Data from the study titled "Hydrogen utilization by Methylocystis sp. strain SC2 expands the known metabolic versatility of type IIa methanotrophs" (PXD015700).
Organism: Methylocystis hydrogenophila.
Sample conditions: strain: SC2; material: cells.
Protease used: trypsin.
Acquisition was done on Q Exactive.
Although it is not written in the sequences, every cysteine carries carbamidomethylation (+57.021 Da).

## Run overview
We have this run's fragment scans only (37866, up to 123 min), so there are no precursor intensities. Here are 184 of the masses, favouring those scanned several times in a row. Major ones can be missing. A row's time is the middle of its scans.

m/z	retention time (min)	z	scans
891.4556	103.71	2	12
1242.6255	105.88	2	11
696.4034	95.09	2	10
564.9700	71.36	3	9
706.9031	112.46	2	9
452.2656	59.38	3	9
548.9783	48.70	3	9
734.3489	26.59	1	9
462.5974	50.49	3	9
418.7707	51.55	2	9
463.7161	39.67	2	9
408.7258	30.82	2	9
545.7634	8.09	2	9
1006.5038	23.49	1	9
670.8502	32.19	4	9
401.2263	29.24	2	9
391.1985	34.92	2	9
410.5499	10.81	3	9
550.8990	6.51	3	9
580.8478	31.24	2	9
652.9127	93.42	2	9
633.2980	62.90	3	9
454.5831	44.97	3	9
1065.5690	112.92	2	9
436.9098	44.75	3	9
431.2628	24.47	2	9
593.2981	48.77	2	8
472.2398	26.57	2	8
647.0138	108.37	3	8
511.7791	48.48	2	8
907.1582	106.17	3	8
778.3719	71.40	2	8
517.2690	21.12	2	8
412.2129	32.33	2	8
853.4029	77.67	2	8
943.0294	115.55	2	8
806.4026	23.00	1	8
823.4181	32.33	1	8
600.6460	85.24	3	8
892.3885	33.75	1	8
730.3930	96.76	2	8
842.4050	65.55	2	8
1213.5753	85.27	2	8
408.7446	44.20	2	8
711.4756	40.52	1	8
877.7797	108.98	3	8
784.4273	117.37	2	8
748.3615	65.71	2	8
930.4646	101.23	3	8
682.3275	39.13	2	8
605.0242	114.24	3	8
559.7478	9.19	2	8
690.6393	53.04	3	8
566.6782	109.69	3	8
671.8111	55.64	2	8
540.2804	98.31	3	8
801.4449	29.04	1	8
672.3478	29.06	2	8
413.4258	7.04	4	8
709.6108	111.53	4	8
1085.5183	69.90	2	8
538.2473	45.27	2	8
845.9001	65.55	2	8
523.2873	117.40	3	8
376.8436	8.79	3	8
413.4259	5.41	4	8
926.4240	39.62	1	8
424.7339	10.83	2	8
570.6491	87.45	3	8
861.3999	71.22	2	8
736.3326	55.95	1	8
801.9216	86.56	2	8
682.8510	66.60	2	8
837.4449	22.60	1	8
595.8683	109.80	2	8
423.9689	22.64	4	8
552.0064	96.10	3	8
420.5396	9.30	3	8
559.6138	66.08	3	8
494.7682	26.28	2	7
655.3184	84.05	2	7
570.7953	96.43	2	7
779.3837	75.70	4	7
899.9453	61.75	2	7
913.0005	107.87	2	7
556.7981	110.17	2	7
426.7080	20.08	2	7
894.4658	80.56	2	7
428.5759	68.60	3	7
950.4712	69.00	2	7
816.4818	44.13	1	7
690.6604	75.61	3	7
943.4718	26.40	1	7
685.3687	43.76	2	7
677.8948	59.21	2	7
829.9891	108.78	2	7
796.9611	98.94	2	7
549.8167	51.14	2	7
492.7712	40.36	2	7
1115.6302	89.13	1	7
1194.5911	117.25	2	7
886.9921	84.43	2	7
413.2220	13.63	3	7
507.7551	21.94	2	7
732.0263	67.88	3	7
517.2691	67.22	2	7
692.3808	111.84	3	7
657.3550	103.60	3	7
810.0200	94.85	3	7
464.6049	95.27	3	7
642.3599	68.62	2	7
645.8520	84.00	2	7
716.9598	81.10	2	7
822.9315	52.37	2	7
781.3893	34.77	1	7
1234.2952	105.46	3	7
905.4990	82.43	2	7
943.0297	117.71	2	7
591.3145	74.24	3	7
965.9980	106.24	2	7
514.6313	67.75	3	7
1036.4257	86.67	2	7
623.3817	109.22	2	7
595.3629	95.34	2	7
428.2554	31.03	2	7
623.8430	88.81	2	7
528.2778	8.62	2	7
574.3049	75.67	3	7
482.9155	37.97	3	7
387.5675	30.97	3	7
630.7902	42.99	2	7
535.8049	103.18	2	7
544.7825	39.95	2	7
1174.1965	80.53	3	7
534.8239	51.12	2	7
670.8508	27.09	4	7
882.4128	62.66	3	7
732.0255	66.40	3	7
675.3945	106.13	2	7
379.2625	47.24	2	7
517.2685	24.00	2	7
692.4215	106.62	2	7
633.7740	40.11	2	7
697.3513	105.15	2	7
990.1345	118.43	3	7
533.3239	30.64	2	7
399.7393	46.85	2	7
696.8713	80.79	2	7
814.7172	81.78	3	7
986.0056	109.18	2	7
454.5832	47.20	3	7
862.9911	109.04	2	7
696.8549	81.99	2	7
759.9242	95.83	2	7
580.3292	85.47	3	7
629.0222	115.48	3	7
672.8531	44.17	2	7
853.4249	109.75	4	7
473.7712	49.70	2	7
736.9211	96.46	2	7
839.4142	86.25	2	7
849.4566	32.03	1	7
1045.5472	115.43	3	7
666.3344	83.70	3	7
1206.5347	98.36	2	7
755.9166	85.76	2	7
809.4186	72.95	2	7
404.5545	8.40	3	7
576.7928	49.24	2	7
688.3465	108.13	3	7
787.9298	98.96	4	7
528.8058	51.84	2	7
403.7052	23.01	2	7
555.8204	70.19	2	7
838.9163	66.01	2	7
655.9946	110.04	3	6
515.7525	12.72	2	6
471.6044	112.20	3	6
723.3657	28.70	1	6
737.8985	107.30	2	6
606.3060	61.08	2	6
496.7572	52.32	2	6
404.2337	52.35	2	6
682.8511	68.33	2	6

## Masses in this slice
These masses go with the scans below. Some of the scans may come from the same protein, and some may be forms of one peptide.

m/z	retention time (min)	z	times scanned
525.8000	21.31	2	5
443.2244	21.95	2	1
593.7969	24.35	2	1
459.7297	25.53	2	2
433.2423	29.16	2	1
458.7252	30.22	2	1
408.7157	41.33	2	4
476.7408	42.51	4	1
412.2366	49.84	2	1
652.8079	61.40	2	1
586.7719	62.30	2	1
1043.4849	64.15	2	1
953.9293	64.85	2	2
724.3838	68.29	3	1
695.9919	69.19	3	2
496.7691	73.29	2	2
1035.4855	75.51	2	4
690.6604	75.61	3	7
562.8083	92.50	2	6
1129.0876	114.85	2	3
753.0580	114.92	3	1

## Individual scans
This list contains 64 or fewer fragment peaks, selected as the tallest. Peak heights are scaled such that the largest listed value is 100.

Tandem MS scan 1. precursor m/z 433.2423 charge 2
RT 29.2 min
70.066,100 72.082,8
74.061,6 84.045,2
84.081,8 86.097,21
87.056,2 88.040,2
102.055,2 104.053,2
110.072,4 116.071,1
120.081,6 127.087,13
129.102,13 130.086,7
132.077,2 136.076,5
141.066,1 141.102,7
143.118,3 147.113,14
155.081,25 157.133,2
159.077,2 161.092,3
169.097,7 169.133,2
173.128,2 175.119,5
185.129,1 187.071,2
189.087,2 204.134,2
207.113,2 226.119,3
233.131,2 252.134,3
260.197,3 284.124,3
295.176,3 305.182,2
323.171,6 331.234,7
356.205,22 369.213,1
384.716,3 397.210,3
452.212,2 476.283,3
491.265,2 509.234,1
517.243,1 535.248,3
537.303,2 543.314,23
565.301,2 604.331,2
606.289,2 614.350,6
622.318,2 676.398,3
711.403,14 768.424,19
Suggested sequence: PGPAPDALK (99%)
What each peak is: y1 = 147.11, y2 = 260.20, y3 = 331.23, y5 = 543.31, y6 = 614.35, y7 = 711.40, y7²⁺ = 356.21, y8 = 768.42, y8²⁺ = 384.72, b2 = 155.08, b3 = 252.13, b4 = 323.17, b6 = 535.25, b7 = 606.29, y1-H2O = 129.10, y1-NH3 = 130.09, b6-H2O = 517.24, a2 = 127.09, a4 = 295.18, internal-PA-CO = 141.10, internal-AL-CO = 157.13, internal-DA-CO = 159.08, internal-PA = 169.10, internal-AL = 185.13, internal-DA = 187.07, internal-GPA = 226.12, internal-APD = 284.12, internal-PDAL = 397.21, internal-PAPDA = 452.21, internal-PAPDAL = 565.30, immonium P = 70.07, immonium K-NH3 = 84.08, immonium L/I = 86.10, immonium D = 88.04

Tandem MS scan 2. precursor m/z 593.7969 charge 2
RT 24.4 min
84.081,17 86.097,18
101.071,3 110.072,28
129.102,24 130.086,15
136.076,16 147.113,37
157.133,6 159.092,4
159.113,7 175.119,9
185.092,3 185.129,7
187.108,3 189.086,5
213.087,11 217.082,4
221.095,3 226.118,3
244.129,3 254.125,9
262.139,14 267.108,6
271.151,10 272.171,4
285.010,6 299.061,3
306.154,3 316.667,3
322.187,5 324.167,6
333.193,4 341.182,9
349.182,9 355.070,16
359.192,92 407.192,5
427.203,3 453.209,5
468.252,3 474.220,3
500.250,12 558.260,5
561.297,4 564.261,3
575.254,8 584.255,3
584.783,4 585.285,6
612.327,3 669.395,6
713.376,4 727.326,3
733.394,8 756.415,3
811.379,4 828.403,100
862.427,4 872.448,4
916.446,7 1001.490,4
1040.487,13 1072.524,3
Suggested sequence: NRPMLTDPDK (99%)
What each peak is: y1 = 147.11, y2 = 262.14, y3 = 359.19, y4 = 474.22, y8 = 916.45, b2 = 271.15, b5 = 612.33, b6 = 713.38, b7 = 828.40, b9 = 1040.49, y1-H2O = 129.10, y1-NH3 = 130.09, y2-H2O = 244.13, y3-H2O = 341.18, b2-NH3 = 254.13, b7-NH3 = 811.38, prec-NH3²⁺ = 585.29, internal-DP-CO = 185.09, internal-TD-CO = 189.09, internal-DP = 213.09, internal-TD = 217.08, internal-PMLTD = 558.26, immonium K-NH3 = 84.08, immonium L/I = 86.10

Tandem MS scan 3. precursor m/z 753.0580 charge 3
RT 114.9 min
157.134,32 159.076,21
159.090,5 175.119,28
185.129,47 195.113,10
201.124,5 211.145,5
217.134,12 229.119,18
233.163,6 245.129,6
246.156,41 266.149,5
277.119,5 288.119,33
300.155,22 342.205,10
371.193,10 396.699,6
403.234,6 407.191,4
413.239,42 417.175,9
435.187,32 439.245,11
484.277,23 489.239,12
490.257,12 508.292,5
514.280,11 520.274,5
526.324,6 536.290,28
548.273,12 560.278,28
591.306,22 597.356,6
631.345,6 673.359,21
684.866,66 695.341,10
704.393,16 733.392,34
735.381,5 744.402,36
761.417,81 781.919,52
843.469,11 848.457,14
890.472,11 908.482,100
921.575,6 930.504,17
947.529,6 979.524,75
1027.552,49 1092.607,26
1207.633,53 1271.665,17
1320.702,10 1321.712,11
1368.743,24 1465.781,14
Suggested sequence: SAEFIFPPPPFPSVAIAQDAR (99%)
What each peak is: y1 = 175.12, y2 = 246.16, y4 = 489.24, y5 = 560.28, y6 = 673.36, y7 = 744.40, y8 = 843.47, y9 = 930.50, y10 = 1027.55, y10²⁺ = 514.28, y12 = 1271.67, y13²⁺ = 684.87, y14 = 1465.78, y14²⁺ = 733.39, y15²⁺ = 781.92, b2 = 159.08, b3 = 288.12, b4 = 435.19, b5 = 548.27, b6 = 695.34, b4-H2O = 417.18, a4 = 407.19, a5 = 520.27, internal-PP = 195.11, internal-FP-CO = 217.13, internal-FP = 245.13, internal-EF = 277.12, internal-PPPPF = 536.29
Likely interfering peptide: ALIDLAFGITSLDR (2+), giving b2 = 185.13, b4 = 413.24, b5 = 526.32, y5 = 591.31, b6 = 597.36, y6 = 704.39, y7 = 761.42, y8 = 908.48, y9 = 979.52, y10 = 1092.61, y11 = 1207.63

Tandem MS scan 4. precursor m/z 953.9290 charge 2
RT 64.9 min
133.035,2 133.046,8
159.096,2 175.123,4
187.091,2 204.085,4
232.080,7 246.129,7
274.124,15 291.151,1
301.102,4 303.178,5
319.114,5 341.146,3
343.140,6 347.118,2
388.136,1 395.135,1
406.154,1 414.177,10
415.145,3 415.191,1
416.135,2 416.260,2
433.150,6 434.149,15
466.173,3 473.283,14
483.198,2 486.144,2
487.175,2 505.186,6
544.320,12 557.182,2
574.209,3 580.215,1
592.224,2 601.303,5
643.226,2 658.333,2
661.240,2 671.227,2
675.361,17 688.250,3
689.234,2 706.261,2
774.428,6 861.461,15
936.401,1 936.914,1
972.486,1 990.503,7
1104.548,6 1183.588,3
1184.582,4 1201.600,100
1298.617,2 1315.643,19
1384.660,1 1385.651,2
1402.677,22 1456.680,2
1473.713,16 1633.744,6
Suggested sequence: SWCASNPNESVMAGLQR (99%)
What each peak is: y2 = 303.18, y3 = 416.26, y4 = 473.28, y5 = 544.32, y6 = 675.36, y7 = 774.43, y8 = 861.46, y9 = 990.50, y10 = 1104.55, y11 = 1201.60, y11²⁺ = 601.30, y12 = 1315.64, y13 = 1402.68, y14 = 1473.71, y15 = 1633.74, b3 = 434.15, b4 = 505.19, b5 = 592.22, b6 = 706.26, y9-H2O = 972.49, y11-H2O = 1183.59, y11-NH3 = 1184.58, y12-NH3 = 1298.62, y13-H2O = 1384.66, y13-NH3 = 1385.65, y14-NH3 = 1456.68, b3-H2O = 416.14, b4-H2O = 487.18, b5-H2O = 574.21, b6-H2O = 688.25, b6-NH3 = 689.23, a3 = 406.15, internal-PNE = 341.15, internal-WC = 347.12, internal-CASN = 433.15

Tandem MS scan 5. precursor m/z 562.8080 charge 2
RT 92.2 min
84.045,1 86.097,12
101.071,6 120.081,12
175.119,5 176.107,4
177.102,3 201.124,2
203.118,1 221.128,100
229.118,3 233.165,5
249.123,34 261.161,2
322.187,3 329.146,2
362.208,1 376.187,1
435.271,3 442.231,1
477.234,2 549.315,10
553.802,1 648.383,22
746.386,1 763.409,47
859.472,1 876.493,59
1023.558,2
Suggested sequence: TFIDVNLFR (99%)
What each peak is: y1 = 175.12, y2 = 322.19, y3 = 435.27, y4 = 549.32, y5 = 648.38, y6 = 763.41, y7 = 876.49, y8 = 1023.56, b2 = 249.12, b3 = 362.21, b4 = 477.23, y6-NH3 = 746.39, y7-NH3 = 859.47, a2 = 221.13, prec-H2O²⁺ = 553.80, internal-ID-CO = 201.12, internal-ID = 229.12, internal-FI-CO = 233.17, internal-FI = 261.16, internal-DVN = 329.15, internal-FID = 376.19, internal-IDVN = 442.23, immonium L/I = 86.10, immonium F = 120.08

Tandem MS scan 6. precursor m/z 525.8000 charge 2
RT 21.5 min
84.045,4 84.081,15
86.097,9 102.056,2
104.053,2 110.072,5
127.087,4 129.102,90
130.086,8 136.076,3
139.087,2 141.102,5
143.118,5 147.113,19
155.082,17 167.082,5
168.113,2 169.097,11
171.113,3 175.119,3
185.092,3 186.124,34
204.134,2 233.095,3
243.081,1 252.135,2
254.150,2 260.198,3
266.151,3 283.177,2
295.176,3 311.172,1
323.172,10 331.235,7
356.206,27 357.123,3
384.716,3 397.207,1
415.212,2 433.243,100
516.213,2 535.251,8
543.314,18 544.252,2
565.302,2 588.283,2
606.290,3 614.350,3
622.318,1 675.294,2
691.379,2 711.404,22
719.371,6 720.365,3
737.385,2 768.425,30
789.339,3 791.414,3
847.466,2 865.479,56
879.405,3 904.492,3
Against scan 1, this peptide measures about 185.12 Da heavier. Recurring here: that scan's y2, y3, y5, y6, y7, y7²⁺, y8 and y8²⁺. Moved by the same mass: scan 1's b6 to 720.37 (b8 here).
Suggested sequence: GKPGPAPDALK (99%)
What each peak is: y1 = 147.11, y2 = 260.20, y3 = 331.24, y5 = 543.31, y6 = 614.35, y7 = 711.40, y7²⁺ = 356.21, y8 = 768.43, y8²⁺ = 384.72, y9 = 865.48, y9²⁺ = 433.24, b2 = 186.12, b3 = 283.18, b8 = 720.37, b10 = 904.49, y1-H2O = 129.10, y1-NH3 = 130.09, y9-H2O = 847.47, b2-H2O = 168.11, b2-NH3 = 169.10, b3-NH3 = 266.15, b4-NH3 = 323.17, internal-PG-CO = 127.09, internal-PG = 155.08, internal-PGP = 252.14, internal-PDAL = 397.21, internal-PGPAPD = 535.25, internal-PAPDAL = 565.30, immonium K-NH3 = 84.08, immonium L/I = 86.10

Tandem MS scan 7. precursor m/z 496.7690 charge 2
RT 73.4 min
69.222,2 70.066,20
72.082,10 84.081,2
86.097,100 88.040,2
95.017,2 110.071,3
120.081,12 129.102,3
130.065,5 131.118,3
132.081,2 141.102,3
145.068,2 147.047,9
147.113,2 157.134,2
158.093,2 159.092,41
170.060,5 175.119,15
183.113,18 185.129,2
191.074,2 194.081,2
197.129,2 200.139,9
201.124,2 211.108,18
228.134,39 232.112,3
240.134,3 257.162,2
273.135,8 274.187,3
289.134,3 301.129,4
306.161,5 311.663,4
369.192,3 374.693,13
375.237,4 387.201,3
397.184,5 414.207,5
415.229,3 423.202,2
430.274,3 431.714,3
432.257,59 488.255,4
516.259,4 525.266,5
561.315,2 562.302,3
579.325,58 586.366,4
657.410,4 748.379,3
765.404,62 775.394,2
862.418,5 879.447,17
Suggested sequence: LNWFGTVR (99%)
What each peak is: y1 = 175.12, y2 = 274.19, y3 = 375.24, y4 = 432.26, y5 = 579.33, y6 = 765.40, y7 = 879.45, b2 = 228.13, y1-NH3 = 158.09, y2-NH3 = 257.16, y4-NH3 = 415.23, y5-H2O = 561.32, y5-NH3 = 562.30, y6-NH3 = 748.38, y6-NH3²⁺ = 374.69, y7-NH3 = 862.42, y7-NH3²⁺ = 431.71, b2-NH3 = 211.11, b3-NH3 = 397.18, a2 = 200.14, prec-NH3²⁺ = 488.26, internal-TV-H2O = 183.11, internal-TV = 201.12, internal-NW-CO = 273.14, internal-NW = 301.13, immonium V = 72.08, immonium L/I = 86.10, immonium F = 120.08, immonium W = 159.09

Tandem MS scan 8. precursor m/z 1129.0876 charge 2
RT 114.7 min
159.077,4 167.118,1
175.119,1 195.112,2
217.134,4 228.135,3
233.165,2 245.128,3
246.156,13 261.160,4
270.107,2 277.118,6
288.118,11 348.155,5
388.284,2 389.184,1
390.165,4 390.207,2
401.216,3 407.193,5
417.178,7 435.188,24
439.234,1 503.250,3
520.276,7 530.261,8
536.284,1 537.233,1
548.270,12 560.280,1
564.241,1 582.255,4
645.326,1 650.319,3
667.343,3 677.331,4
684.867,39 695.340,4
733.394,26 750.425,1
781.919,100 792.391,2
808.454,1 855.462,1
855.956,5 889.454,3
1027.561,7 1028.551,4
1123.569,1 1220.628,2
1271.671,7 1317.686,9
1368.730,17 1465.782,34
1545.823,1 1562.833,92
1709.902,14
Same neutral mass as scan 3, in a different charge state and at about the same time. The peaks in common include scan 3's y2, y5, y10, y12, y13²⁺, y14, y14²⁺ and y15²⁺.
Suggested sequence: SAEFIFPPPPFPSVAIAQDAR (99%)
What each peak is: y1 = 175.12, y2 = 246.16, y5 = 560.28, y10 = 1027.56, y12 = 1271.67, y13 = 1368.73, y13²⁺ = 684.87, y14 = 1465.78, y14²⁺ = 733.39, y15 = 1562.83, y15²⁺ = 781.92, y16 = 1709.90, y16²⁺ = 855.46, b2 = 159.08, b3 = 288.12, b4 = 435.19, b5 = 548.27, b6 = 695.34, b7 = 792.39, b8 = 889.45, y15-NH3 = 1545.82, b3-H2O = 270.11, b4-H2O = 417.18, b5-H2O = 530.26, b6-H2O = 677.33, a4 = 407.19, a5 = 520.28, a6 = 667.34, internal-PP-CO = 167.12, internal-PP = 195.11, internal-FP-CO = 217.13, internal-FI-CO = 233.17, internal-FP = 245.13, internal-FI = 261.16, internal-EF = 277.12, internal-AEF = 348.16, internal-FPPP = 439.23, internal-PPPPF = 536.28

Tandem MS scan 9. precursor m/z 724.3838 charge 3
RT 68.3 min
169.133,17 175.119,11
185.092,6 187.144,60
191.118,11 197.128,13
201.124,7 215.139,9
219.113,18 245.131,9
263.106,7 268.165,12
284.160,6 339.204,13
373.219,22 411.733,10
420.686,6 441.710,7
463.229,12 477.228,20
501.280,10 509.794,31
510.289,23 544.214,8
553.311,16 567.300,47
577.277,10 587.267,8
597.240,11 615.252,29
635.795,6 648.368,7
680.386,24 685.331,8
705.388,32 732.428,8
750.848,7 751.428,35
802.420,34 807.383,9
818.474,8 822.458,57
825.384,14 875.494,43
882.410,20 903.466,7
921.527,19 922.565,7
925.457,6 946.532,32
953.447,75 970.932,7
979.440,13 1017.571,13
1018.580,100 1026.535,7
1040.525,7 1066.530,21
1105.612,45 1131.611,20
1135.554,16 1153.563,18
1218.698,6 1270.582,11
Suggested sequence: GFDHSAPIGAISPVAAIGHPTR (99%)
What each peak is: y1 = 175.12, y3 = 373.22, y5 = 567.30, y6 = 680.39, y7 = 751.43, y8 = 822.46, y8²⁺ = 411.73, y9 = 921.53, y10 = 1018.58, y10²⁺ = 509.79, y11 = 1105.61, y11²⁺ = 553.31, y12 = 1218.70, b5 = 544.21, b6 = 615.25, b8 = 825.38, b9 = 882.41, b9²⁺ = 441.71, b10 = 953.45, b10²⁺ = 477.23, b11 = 1066.53, b12 = 1153.56, y10-NH3²⁺ = 501.28, b6-H2O = 597.24, b8-H2O = 807.38, b12-H2O = 1135.55, a10 = 925.46, internal-PV-CO = 169.13, internal-SP = 185.09, internal-PV = 197.13, internal-IS = 201.12, internal-PIG = 268.17, internal-SPV = 284.16, internal-APIG = 339.20

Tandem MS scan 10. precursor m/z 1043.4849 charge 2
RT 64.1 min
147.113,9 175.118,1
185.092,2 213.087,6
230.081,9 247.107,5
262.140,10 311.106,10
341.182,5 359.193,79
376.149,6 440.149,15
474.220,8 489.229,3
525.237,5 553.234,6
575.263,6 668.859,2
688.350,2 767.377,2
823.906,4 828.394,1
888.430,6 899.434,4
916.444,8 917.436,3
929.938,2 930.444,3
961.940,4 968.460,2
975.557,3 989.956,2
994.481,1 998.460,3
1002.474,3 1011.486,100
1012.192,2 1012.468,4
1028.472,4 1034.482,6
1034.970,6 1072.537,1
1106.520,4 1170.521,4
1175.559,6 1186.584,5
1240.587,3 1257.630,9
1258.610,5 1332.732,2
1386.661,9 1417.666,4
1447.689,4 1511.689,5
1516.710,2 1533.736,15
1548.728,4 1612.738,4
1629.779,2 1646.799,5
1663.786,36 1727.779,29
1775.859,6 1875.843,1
Relative to scan 2, the neutral mass is about 899.38 Da heavier. Shared peaks include scan 2's y1, y2, y3, y4 and y8. Shifted by that mass: scan 2's b2 to 1170.52 (b9 here), b5 to 1511.69 (b12 here), b6 to 1612.74 (b13 here), b7 to 1727.78 (b14 here).
Suggested sequence: YM[Oxidation]EIFEANRPMLTDPDK (99%)
What each peak is: y1 = 147.11, y2 = 262.14, y3 = 359.19, y4 = 474.22, y5 = 575.26, y6 = 688.35, y8 = 916.44, y9 = 1072.54, y10 = 1186.58, y11 = 1257.63, y12 = 1386.66, y13 = 1533.74, y13²⁺ = 767.38, y14 = 1646.80, y14²⁺ = 823.91, y15 = 1775.86, y15²⁺ = 888.43, y16²⁺ = 961.94, b2 = 311.11, b3 = 440.15, b4 = 553.23, b9 = 1170.52, b12 = 1511.69, b13 = 1612.74, b14 = 1727.78, y3-H2O = 341.18, y8-NH3 = 899.43, y11-NH3 = 1240.59, y13-NH3 = 1516.71, y14-NH3 = 1629.78, b2-CH4SO = 247.11, b3-CH4SO = 376.15, b9-CH4SO = 1106.52, b14-CH4SO = 1663.79, b16-CH4SO = 1875.84, a4 = 525.24, prec-CH4SO²⁺ = 1011.49, prec-H2O²⁺ = 1034.48, prec-NH3²⁺ = 1034.97, internal-DP-CO = 185.09, internal-DP = 213.09

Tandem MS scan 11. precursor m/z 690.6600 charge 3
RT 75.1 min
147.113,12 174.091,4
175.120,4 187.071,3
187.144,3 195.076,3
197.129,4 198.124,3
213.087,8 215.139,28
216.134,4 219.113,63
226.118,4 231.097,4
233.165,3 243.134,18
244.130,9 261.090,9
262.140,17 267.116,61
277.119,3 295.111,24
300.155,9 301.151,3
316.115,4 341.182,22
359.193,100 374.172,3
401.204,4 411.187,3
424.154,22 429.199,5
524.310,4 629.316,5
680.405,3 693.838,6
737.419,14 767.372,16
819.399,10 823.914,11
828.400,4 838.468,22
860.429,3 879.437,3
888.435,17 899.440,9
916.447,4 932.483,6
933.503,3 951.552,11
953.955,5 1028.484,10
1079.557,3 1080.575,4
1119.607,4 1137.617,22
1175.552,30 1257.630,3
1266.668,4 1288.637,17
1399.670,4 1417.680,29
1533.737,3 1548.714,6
Relative to scan 10, the neutral mass is about 16.00 Da lighter. Recurring here: that scan's y2, y3, y8, y11, y13, y13²⁺, y14²⁺ and y15²⁺. Moved by the same mass, divided by the ion's charge: scan 10's b2 to 295.11, b3 to 424.15, y16²⁺ to 953.96.
Suggested sequence: YMEIFEANRPMLTDPDK (99%)
What each peak is: y1 = 147.11, y2 = 262.14, y3 = 359.19, y7 = 819.40, y8 = 916.45, y11 = 1257.63, y11²⁺ = 629.32, y12²⁺ = 693.84, y13 = 1533.74, y13²⁺ = 767.37, y14²⁺ = 823.91, y15²⁺ = 888.44, y16²⁺ = 953.96, b2 = 295.11, b3 = 424.15, y2-H2O = 244.13, y3-H2O = 341.18, y15-H2O²⁺ = 879.44, a2 = 267.12, internal-LT-CO = 187.14, internal-LT-H2O = 197.13, internal-DP = 213.09, internal-LT = 215.14, internal-ME = 261.09, internal-FE = 277.12, internal-MEI = 374.17
Likely interfering peptide: LEGELTGGVYTLK (2+), giving b2 = 243.13, b3 = 300.16, b4 = 429.20, y4 = 524.31, y7 = 737.42, y8 = 838.47, y9 = 951.55, y11 = 1137.62

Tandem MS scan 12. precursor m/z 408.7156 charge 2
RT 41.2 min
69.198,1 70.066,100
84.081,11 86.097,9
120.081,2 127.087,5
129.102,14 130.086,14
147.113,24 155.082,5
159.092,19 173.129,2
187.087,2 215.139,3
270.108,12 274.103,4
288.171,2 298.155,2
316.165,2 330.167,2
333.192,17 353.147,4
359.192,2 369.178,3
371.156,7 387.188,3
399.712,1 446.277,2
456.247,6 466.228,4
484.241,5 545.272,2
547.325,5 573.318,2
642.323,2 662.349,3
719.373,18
Suggested sequence: PGDTLWK (99%)
What each peak is: y1 = 147.11, y2 = 333.19, y3 = 446.28, y4 = 547.33, y5 = 662.35, y6 = 719.37, b2 = 155.08, b3 = 270.11, b4 = 371.16, b5 = 484.24, y1-H2O = 129.10, y1-NH3 = 130.09, y2-NH3 = 316.17, b4-H2O = 353.15, b5-H2O = 466.23, a2 = 127.09, a5 = 456.25, prec-H2O²⁺ = 399.71, internal-TL = 215.14, internal-GDT = 274.10, internal-DTL = 330.17, internal-GDTL = 387.19, immonium P = 70.07, immonium K-NH3 = 84.08, immonium L/I = 86.10, immonium W = 159.09

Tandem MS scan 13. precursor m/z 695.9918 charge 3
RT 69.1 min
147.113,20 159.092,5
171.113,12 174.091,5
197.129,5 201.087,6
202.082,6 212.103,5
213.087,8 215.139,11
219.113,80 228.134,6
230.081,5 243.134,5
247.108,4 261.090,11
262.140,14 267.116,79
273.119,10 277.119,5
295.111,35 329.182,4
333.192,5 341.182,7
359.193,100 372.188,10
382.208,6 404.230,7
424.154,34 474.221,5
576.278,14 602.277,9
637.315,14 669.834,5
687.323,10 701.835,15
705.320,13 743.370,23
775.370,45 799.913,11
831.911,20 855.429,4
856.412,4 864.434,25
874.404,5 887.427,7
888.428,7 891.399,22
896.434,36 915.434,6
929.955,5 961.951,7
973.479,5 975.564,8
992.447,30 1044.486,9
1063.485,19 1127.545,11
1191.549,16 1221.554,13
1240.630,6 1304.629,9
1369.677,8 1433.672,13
The same neutral mass as scan 10, at another charge, but 5 min later. A modification may sit on another residue here, which would move the fragments between the two sites. The peaks in common include that scan's y1, y2, y3, y4 and y16²⁺.
Suggested sequence: YMEIFEANRPM[Oxidation]LTDPDK (99%)
What each peak is: y1 = 147.11, y2 = 262.14, y3 = 359.19, y4 = 474.22, y11²⁺ = 637.32, y12²⁺ = 701.84, y13²⁺ = 775.37, y14²⁺ = 831.91, y15²⁺ = 896.43, y16²⁺ = 961.95, b2 = 295.11, b3 = 424.15, y3-H2O = 341.18, y12-CH4SO²⁺ = 669.83, y13-CH4SO²⁺ = 743.37, y14-CH4SO²⁺ = 799.91, y15-CH4SO²⁺ = 864.43, y15-H2O²⁺ = 887.43, y16-CH4SO²⁺ = 929.96, a2 = 267.12, internal-LT-H2O = 197.13, internal-EA = 201.09, internal-DP = 213.09, internal-LT = 215.14, internal-EI = 243.13, internal-ME = 261.09, internal-FE = 277.12
Likely interfering peptide: GLGTATWEGDAWK (2+), giving b2 = 171.11, b3 = 228.13, b4 = 329.18, y2 = 333.19, y3 = 404.23, y5 = 576.28, y6 = 705.32, y7 = 891.40, y8 = 992.45, y9 = 1063.49, y11 = 1221.55

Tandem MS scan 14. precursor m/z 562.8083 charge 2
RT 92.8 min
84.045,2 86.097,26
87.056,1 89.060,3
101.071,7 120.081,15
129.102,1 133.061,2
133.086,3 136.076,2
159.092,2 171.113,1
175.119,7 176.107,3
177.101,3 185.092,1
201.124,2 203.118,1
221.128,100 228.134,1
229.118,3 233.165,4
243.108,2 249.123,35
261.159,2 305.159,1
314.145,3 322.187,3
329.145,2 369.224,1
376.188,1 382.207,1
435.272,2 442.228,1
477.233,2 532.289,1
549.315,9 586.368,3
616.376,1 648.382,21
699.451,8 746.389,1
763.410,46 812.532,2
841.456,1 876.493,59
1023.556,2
The same precursor as scan 5. Recurring here: that scan's y1, y2, y3, y4, y5, y6, y7 and y8.
Suggested sequence: TFIDVNLFR (99%)
What each peak is: y1 = 175.12, y2 = 322.19, y3 = 435.27, y4 = 549.32, y5 = 648.38, y6 = 763.41, y6²⁺ = 382.21, y7 = 876.49, y8 = 1023.56, b2 = 249.12, b4 = 477.23, y2-NH3 = 305.16, y4-NH3 = 532.29, y6-NH3 = 746.39, a2 = 221.13, internal-ID-CO = 201.12, internal-NL = 228.13, internal-ID = 229.12, internal-FI-CO = 233.17, internal-FI = 261.16, internal-DVN = 329.15, internal-FID = 376.19, internal-IDVN = 442.23, immonium L/I = 86.10, immonium N = 87.06, immonium F = 120.08

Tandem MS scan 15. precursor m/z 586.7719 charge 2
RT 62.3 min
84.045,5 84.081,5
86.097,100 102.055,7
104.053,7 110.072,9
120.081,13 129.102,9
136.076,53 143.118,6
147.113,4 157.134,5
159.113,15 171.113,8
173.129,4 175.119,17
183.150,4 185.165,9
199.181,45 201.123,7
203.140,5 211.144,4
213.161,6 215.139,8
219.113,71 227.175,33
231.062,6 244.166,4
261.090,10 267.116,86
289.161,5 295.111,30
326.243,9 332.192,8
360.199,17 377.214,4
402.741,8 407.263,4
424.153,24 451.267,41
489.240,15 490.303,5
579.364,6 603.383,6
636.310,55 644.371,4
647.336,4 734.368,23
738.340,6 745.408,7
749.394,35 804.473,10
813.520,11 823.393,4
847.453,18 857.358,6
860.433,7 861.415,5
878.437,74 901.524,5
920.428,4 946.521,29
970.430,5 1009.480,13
Relative to scan 11, the neutral mass is about 897.43 Da lighter. The peaks in common include that scan's b2 and b3. Shifted by that mass: scan 11's y11 to 360.20 (y3 here), y13 to 636.31 (y5 here).
Suggested sequence: YMEIFEANR (99%)
What each peak is: y1 = 175.12, y2 = 289.16, y3 = 360.20, y4 = 489.24, y5 = 636.31, y6 = 749.39, y7 = 878.44, y8 = 1009.48, b2 = 295.11, b3 = 424.15, y7-H2O = 860.43, y7-NH3 = 861.42, a2 = 267.12, internal-ME = 261.09, immonium E-H2O = 84.05, immonium L/I = 86.10, immonium E = 102.06, immonium M = 104.05, immonium F = 120.08, immonium Y = 136.08

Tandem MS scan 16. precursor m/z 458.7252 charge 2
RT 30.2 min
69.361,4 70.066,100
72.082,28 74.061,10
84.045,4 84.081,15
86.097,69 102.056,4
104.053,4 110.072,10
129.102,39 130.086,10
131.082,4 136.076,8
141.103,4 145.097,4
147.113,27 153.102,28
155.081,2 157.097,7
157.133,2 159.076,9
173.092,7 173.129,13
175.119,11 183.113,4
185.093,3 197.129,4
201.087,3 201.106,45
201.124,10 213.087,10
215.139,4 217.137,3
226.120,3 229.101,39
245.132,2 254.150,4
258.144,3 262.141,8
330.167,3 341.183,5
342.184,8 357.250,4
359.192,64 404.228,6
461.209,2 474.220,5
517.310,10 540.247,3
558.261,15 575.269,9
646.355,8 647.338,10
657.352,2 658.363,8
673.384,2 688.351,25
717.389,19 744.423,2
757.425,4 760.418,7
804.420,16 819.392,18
Relative to scan 2, the neutral mass is about 270.14 Da lighter. The peaks in common include that scan's y1, y2, y3 and y4. Moved by the same mass: scan 2's b5 to 342.18 (b3 here), b7 to 558.26 (b5 here).
Suggested sequence: PMLTDPDK (99%)
What each peak is: y1 = 147.11, y2 = 262.14, y3 = 359.19, y4 = 474.22, y5 = 575.27, y6 = 688.35, y7 = 819.39, b2 = 229.10, b3 = 342.18, b5 = 558.26, y1-H2O = 129.10, y1-NH3 = 130.09, y3-H2O = 341.18, b5-H2O = 540.25, a2 = 201.11, internal-DP-CO = 185.09, internal-LT-H2O = 197.13, internal-DP = 213.09, internal-LT = 215.14, internal-ML-CO = 217.14, internal-ML = 245.13, internal-LTD = 330.17, internal-MLTD = 461.21, immonium P = 70.07, immonium T = 74.06, immonium K-NH3 = 84.08, immonium L/I = 86.10, immonium M = 104.05

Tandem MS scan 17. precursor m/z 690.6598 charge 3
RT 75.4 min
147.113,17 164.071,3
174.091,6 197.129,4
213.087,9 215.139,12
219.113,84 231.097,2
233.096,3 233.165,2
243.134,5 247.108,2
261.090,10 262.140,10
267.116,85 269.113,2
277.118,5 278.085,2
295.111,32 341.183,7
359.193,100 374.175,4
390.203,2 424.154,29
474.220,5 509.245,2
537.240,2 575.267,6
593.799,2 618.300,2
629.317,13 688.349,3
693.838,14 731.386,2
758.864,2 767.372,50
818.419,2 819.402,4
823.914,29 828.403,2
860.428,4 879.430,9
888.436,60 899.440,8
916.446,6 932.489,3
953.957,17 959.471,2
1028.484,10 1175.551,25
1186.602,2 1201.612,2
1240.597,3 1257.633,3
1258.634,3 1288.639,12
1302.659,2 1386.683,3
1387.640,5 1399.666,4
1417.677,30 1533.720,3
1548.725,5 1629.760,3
Same precursor as scan 11 and at about the same time. The peaks in common include that scan's y8, y11, y11²⁺, y12²⁺, y13²⁺, y14²⁺, y15²⁺ and y16²⁺.
Suggested sequence: YMEIFEANRPMLTDPDK (99%)
What each peak is: y1 = 147.11, y2 = 262.14, y3 = 359.19, y4 = 474.22, y5 = 575.27, y6 = 688.35, y8 = 916.45, y10²⁺ = 593.80, y11 = 1257.63, y11²⁺ = 629.32, y12²⁺ = 693.84, y13²⁺ = 767.37, y14²⁺ = 823.91, y15²⁺ = 888.44, y16²⁺ = 953.96, b2 = 295.11, b3 = 424.15, b4 = 537.24, y3-H2O = 341.18, y11-NH3 = 1240.60, y13-NH3²⁺ = 758.86, y15-H2O²⁺ = 879.43, a2 = 267.12, a4 = 509.25, internal-LT-H2O = 197.13, internal-DP = 213.09, internal-LT = 215.14, internal-ME-CO = 233.10, internal-EI = 243.13, internal-ME = 261.09, internal-FE = 277.12, internal-MEI = 374.18, internal-EIF = 390.20, y11 isotope = 1258.63

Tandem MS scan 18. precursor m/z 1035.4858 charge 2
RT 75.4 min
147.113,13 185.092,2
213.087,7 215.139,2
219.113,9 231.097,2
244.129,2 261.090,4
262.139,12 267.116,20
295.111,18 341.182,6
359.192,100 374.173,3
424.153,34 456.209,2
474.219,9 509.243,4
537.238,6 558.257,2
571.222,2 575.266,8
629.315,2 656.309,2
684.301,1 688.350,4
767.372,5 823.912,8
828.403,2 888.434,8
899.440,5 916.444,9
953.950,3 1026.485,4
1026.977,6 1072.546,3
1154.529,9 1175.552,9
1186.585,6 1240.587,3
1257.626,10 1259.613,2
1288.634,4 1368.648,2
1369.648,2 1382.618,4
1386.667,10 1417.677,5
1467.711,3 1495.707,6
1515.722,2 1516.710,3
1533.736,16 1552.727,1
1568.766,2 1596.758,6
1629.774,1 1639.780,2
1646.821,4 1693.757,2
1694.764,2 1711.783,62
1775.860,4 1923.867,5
The same neutral mass as scan 17, in a different charge state and at about the same time. Recurring here: that scan's y6, y8, y11, y11²⁺, y13²⁺, y14²⁺, y15²⁺ and y16²⁺.
Suggested sequence: YMEIFEANRPMLTDPDK (99%)
What each peak is: y1 = 147.11, y2 = 262.14, y3 = 359.19, y4 = 474.22, y5 = 575.27, y6 = 688.35, y8 = 916.44, y9 = 1072.55, y10 = 1186.59, y11 = 1257.63, y11²⁺ = 629.32, y12 = 1386.67, y13 = 1533.74, y13²⁺ = 767.37, y14 = 1646.82, y14²⁺ = 823.91, y15 = 1775.86, y15²⁺ = 888.43, y16²⁺ = 953.95, b2 = 295.11, b3 = 424.15, b4 = 537.24, b5 = 684.30, b9 = 1154.53, b11 = 1382.62, b12 = 1495.71, b13 = 1596.76, b14 = 1711.78, b16 = 1923.87, y2-H2O = 244.13, y3-H2O = 341.18, y4-H2O = 456.21, y11-NH3 = 1240.59, y12-H2O = 1368.65, y12-NH3 = 1369.65, y13-H2O = 1515.72, y13-NH3 = 1516.71, b14-H2O = 1693.76, b14-NH3 = 1694.76, a2 = 267.12, a4 = 509.24, a5 = 656.31, a12 = 1467.71, a13 = 1568.77, prec-H2O²⁺ = 1026.49, prec-NH3²⁺ = 1026.98, internal-DP-CO = 185.09, internal-DP = 213.09, internal-LT = 215.14, internal-ME = 261.09, internal-MEI = 374.17, internal-PMLTD = 558.26

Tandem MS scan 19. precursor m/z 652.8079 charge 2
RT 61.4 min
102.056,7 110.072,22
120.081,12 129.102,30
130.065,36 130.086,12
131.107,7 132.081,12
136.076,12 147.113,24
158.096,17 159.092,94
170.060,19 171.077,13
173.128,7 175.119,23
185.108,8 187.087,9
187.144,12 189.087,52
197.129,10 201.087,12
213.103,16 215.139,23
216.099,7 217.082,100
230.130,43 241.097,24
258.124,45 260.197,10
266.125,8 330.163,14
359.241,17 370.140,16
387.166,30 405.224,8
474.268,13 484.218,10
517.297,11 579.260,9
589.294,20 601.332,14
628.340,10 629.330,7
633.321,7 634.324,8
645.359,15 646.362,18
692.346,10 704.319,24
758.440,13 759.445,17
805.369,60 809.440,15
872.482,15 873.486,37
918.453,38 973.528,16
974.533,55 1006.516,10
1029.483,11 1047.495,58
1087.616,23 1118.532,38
Suggested sequence: WAELTDDDLAR (99%)
What each peak is: y1 = 175.12, y3 = 359.24, y4 = 474.27, y5 = 589.29, y6 = 704.32, y7 = 805.37, y8 = 918.45, y9 = 1047.50, y10 = 1118.53, b2 = 258.12, b3 = 387.17, y9-H2O = 1029.48, a2 = 230.13, immonium E = 102.06, immonium W = 159.09
Likely interfering peptide: SELTNLQEQLK (2+), giving y1 = 147.11, b2 = 217.08, y2 = 260.20, y4 = 517.30, y5 = 645.36, y6 = 758.44, y7 = 872.48, y8 = 973.53

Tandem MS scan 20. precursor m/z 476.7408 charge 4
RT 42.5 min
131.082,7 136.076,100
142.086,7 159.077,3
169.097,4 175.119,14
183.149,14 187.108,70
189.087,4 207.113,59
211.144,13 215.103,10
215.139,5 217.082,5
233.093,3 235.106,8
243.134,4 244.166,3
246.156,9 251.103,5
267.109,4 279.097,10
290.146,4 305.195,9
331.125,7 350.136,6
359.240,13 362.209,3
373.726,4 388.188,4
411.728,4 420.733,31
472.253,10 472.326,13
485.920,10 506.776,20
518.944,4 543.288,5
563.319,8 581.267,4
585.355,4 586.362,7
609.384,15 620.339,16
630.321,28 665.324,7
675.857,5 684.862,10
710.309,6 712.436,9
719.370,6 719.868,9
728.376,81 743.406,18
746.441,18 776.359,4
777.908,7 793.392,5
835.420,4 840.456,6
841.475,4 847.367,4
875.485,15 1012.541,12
Suggested sequence: AYDVSENLHEHHILAR (99%)
What each peak is: y1 = 175.12, y2 = 246.16, y3 = 359.24, y4 = 472.33, y5 = 609.38, y5²⁺ = 305.20, y6 = 746.44, y6²⁺ = 373.73, y7 = 875.49, y8 = 1012.54, y8²⁺ = 506.78, y9²⁺ = 563.32, y10²⁺ = 620.34, y11²⁺ = 684.86, y12²⁺ = 728.38, y12³⁺ = 485.92, y13²⁺ = 777.91, y13³⁺ = 518.94, y14²⁺ = 835.42, b2 = 235.11, b3 = 350.14, y11-H2O²⁺ = 675.86, y12-H2O²⁺ = 719.37, y12-NH3²⁺ = 719.87, a2 = 207.11, internal-VS-H2O = 169.10, internal-VS = 187.11, internal-SE-CO = 189.09, internal-DV = 215.10, internal-SE = 217.08, internal-YD-CO = 251.10, internal-HE = 267.11, internal-YD = 279.10, internal-SEN = 331.13, immonium Y = 136.08

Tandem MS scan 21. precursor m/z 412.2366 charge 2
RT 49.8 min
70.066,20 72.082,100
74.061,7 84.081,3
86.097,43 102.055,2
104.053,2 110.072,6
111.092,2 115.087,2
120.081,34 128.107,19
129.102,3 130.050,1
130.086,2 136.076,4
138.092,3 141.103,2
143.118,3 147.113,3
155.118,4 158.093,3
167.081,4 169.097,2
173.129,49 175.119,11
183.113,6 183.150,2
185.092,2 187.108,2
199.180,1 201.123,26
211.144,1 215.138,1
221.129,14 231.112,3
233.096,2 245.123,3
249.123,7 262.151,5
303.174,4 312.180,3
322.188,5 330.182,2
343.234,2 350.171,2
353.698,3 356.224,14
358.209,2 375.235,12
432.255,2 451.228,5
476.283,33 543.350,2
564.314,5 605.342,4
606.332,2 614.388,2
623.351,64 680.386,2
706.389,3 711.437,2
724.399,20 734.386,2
Suggested sequence: VTFTLSR (99%)
What each peak is: y1 = 175.12, y2 = 262.15, y3 = 375.24, y4 = 476.28, y5 = 623.35, y5²⁺ = 312.18, y6 = 724.40, b2 = 201.12, y1-NH3 = 158.09, y2-NH3 = 245.12, y3-NH3 = 358.21, y5-H2O = 605.34, y5-H2O²⁺ = 303.17, y6-H2O = 706.39, y6-H2O²⁺ = 353.70, b2-H2O = 183.11, b3-H2O = 330.18, a2 = 173.13, internal-TL = 215.14, internal-TF-CO = 221.13, internal-TF-H2O = 231.11, internal-TF = 249.12, internal-TFT = 350.17, immonium V = 72.08, immonium T = 74.06, immonium L/I = 86.10, immonium F = 120.08

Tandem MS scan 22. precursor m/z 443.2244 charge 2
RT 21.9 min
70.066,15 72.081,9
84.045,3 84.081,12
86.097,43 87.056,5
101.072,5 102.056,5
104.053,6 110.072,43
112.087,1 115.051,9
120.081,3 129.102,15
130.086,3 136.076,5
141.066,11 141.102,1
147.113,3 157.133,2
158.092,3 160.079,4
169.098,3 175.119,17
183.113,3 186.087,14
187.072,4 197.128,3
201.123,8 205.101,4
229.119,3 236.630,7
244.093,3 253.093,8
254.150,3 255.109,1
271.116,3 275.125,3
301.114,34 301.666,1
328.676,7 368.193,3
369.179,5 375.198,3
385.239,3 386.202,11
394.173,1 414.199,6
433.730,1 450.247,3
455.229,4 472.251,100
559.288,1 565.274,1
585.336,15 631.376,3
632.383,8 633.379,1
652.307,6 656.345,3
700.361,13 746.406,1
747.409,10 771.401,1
Suggested sequence: GGADIPAER (99%)
What each peak is: y1 = 175.12, y3 = 375.20, y4 = 472.25, y4²⁺ = 236.63, y5 = 585.34, y6 = 700.36, y7 = 771.40, y7²⁺ = 386.20, b2 = 115.05, b3 = 186.09, b4 = 301.11, b5 = 414.20, y4-NH3 = 455.23, a2 = 87.06, a3 = 158.09, internal-PA-CO = 141.10, internal-PA = 169.10, internal-AD = 187.07, internal-DI-CO = 201.12, internal-DI = 229.12, internal-GAD = 244.09, immonium P = 70.07, immonium E-H2O = 84.05, immonium L/I = 86.10, immonium E = 102.06, immonium R-NH3 = 112.09

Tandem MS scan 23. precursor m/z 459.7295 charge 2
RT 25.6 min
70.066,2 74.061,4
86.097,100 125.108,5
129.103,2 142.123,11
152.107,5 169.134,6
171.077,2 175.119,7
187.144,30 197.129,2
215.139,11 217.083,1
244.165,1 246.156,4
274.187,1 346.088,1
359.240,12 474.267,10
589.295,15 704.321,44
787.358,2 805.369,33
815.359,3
Compared with scan 19, this peptide measures about 386.16 Da lighter. The peaks in common include that scan's y1, y3, y4, y5, y6 and y7.
Suggested sequence: LTDDDLAR (99%)
What each peak is: y1 = 175.12, y2 = 246.16, y3 = 359.24, y4 = 474.27, y5 = 589.30, y6 = 704.32, y7 = 805.37, b2 = 215.14, y7-H2O = 787.36, b2-H2O = 197.13, a2 = 187.14, internal-TD = 217.08, internal-DDD = 346.09, immonium T = 74.06, immonium L/I = 86.10

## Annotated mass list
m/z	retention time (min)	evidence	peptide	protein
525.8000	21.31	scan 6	GKPGPAPDALK	LysM peptidoglycan-binding domain-containing protein (A0A3G8M4T8)
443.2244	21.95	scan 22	GGADIPAER	Fumarylacetoacetate hydrolase family protein (A0ABX6EII2)
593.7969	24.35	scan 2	NRPMLTDPDK	LysM peptidoglycan-binding domain-containing protein (A0A3G8M4T8)
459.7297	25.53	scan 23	LTDDDLAR	CsbD family protein (A0ABX6EGI7)
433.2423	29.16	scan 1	PGPAPDALK	LysM peptidoglycan-binding domain-containing protein (A0A3G8M4T8)
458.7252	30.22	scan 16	PMLTDPDK	LysM peptidoglycan-binding domain-containing protein (A0A3G8M4T8)
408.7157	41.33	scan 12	PGDTLWK	LysM peptidoglycan-binding domain-containing protein (A0A3G8M4T8)
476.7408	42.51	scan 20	AYDVSENLHEHHILAR	purK
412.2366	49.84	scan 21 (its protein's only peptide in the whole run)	VTFTLSR	Copper-binding protein (A0A3G8MDG1) (rests on one peptide)
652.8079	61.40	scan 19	WAELTDDDLAR	CsbD family protein (A0ABX6EGI7)
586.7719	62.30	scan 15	YMEIFEANR	LysM peptidoglycan-binding domain-containing protein (A0A3G8M4T8)
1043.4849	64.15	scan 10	YM[Oxidation]EIFEANRPMLTDPDK	LysM peptidoglycan-binding domain-containing protein (A0A3G8M4T8)
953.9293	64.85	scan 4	SWCASNPNESVMAGLQR	HdeA/HdeB family protein (A0A3G8M5X2)
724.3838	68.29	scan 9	GFDHSAPIGAISPVAAIGHPTR	Fumarylacetoacetate hydrolase family protein (A0ABX6EII2)
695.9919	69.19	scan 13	YMEIFEANRPM[Oxidation]LTDPDK	LysM peptidoglycan-binding domain-containing protein (A0A3G8M4T8)
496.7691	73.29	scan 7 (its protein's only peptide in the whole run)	LNWFGTVR	Outer-membrane immunogenic protein (A0A9W6LQB5) (rests on one peptide)
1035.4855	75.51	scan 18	YMEIFEANRPMLTDPDK	LysM peptidoglycan-binding domain-containing protein (A0A3G8M4T8)
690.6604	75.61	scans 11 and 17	YMEIFEANRPMLTDPDK	LysM peptidoglycan-binding domain-containing protein (A0A3G8M4T8)
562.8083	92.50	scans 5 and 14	TFIDVNLFR	HdeA/HdeB family protein (A0A3G8M5X2)
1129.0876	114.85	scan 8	SAEFIFPPPPFPSVAIAQDAR	Fumarylacetoacetate hydrolase family protein (A0ABX6EII2)
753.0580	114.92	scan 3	SAEFIFPPPPFPSVAIAQDAR	Fumarylacetoacetate hydrolase family protein (A0ABX6EII2)

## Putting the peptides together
- Scans 1, 2, 6, 10, 11, 12, 13, 15, 16, 17 and 18: 7 peptides of LysM peptidoglycan-binding domain-containing protein (EHO51_08315, A0A3G8M4T8, Methylocystis rosea). These scans cover residues 11-21, 47-53 and 67-83 of its 114 residues.
- Scans 3, 8, 9 and 22: 3 peptides of Fumarylacetoacetate hydrolase family protein (F7D13_10195, A0ABX6EII2, Methylocystis rosea). These scans cover residues 2-22, 95-103 and 138-159 of its 235 residues.
- Scans 4, 5 and 14: 2 peptides of HdeA/HdeB family protein (EHO51_11260, A0A3G8M5X2, Methylocystis rosea). These scans cover residues 61-69 and 77-93 of its 98 residues.
- Scans 19 and 23: 2 peptides of CsbD family protein (F7D13_05495, A0ABX6EGI7, Methylocystis rosea). These scans cover residues 21-31 of its 67 residues.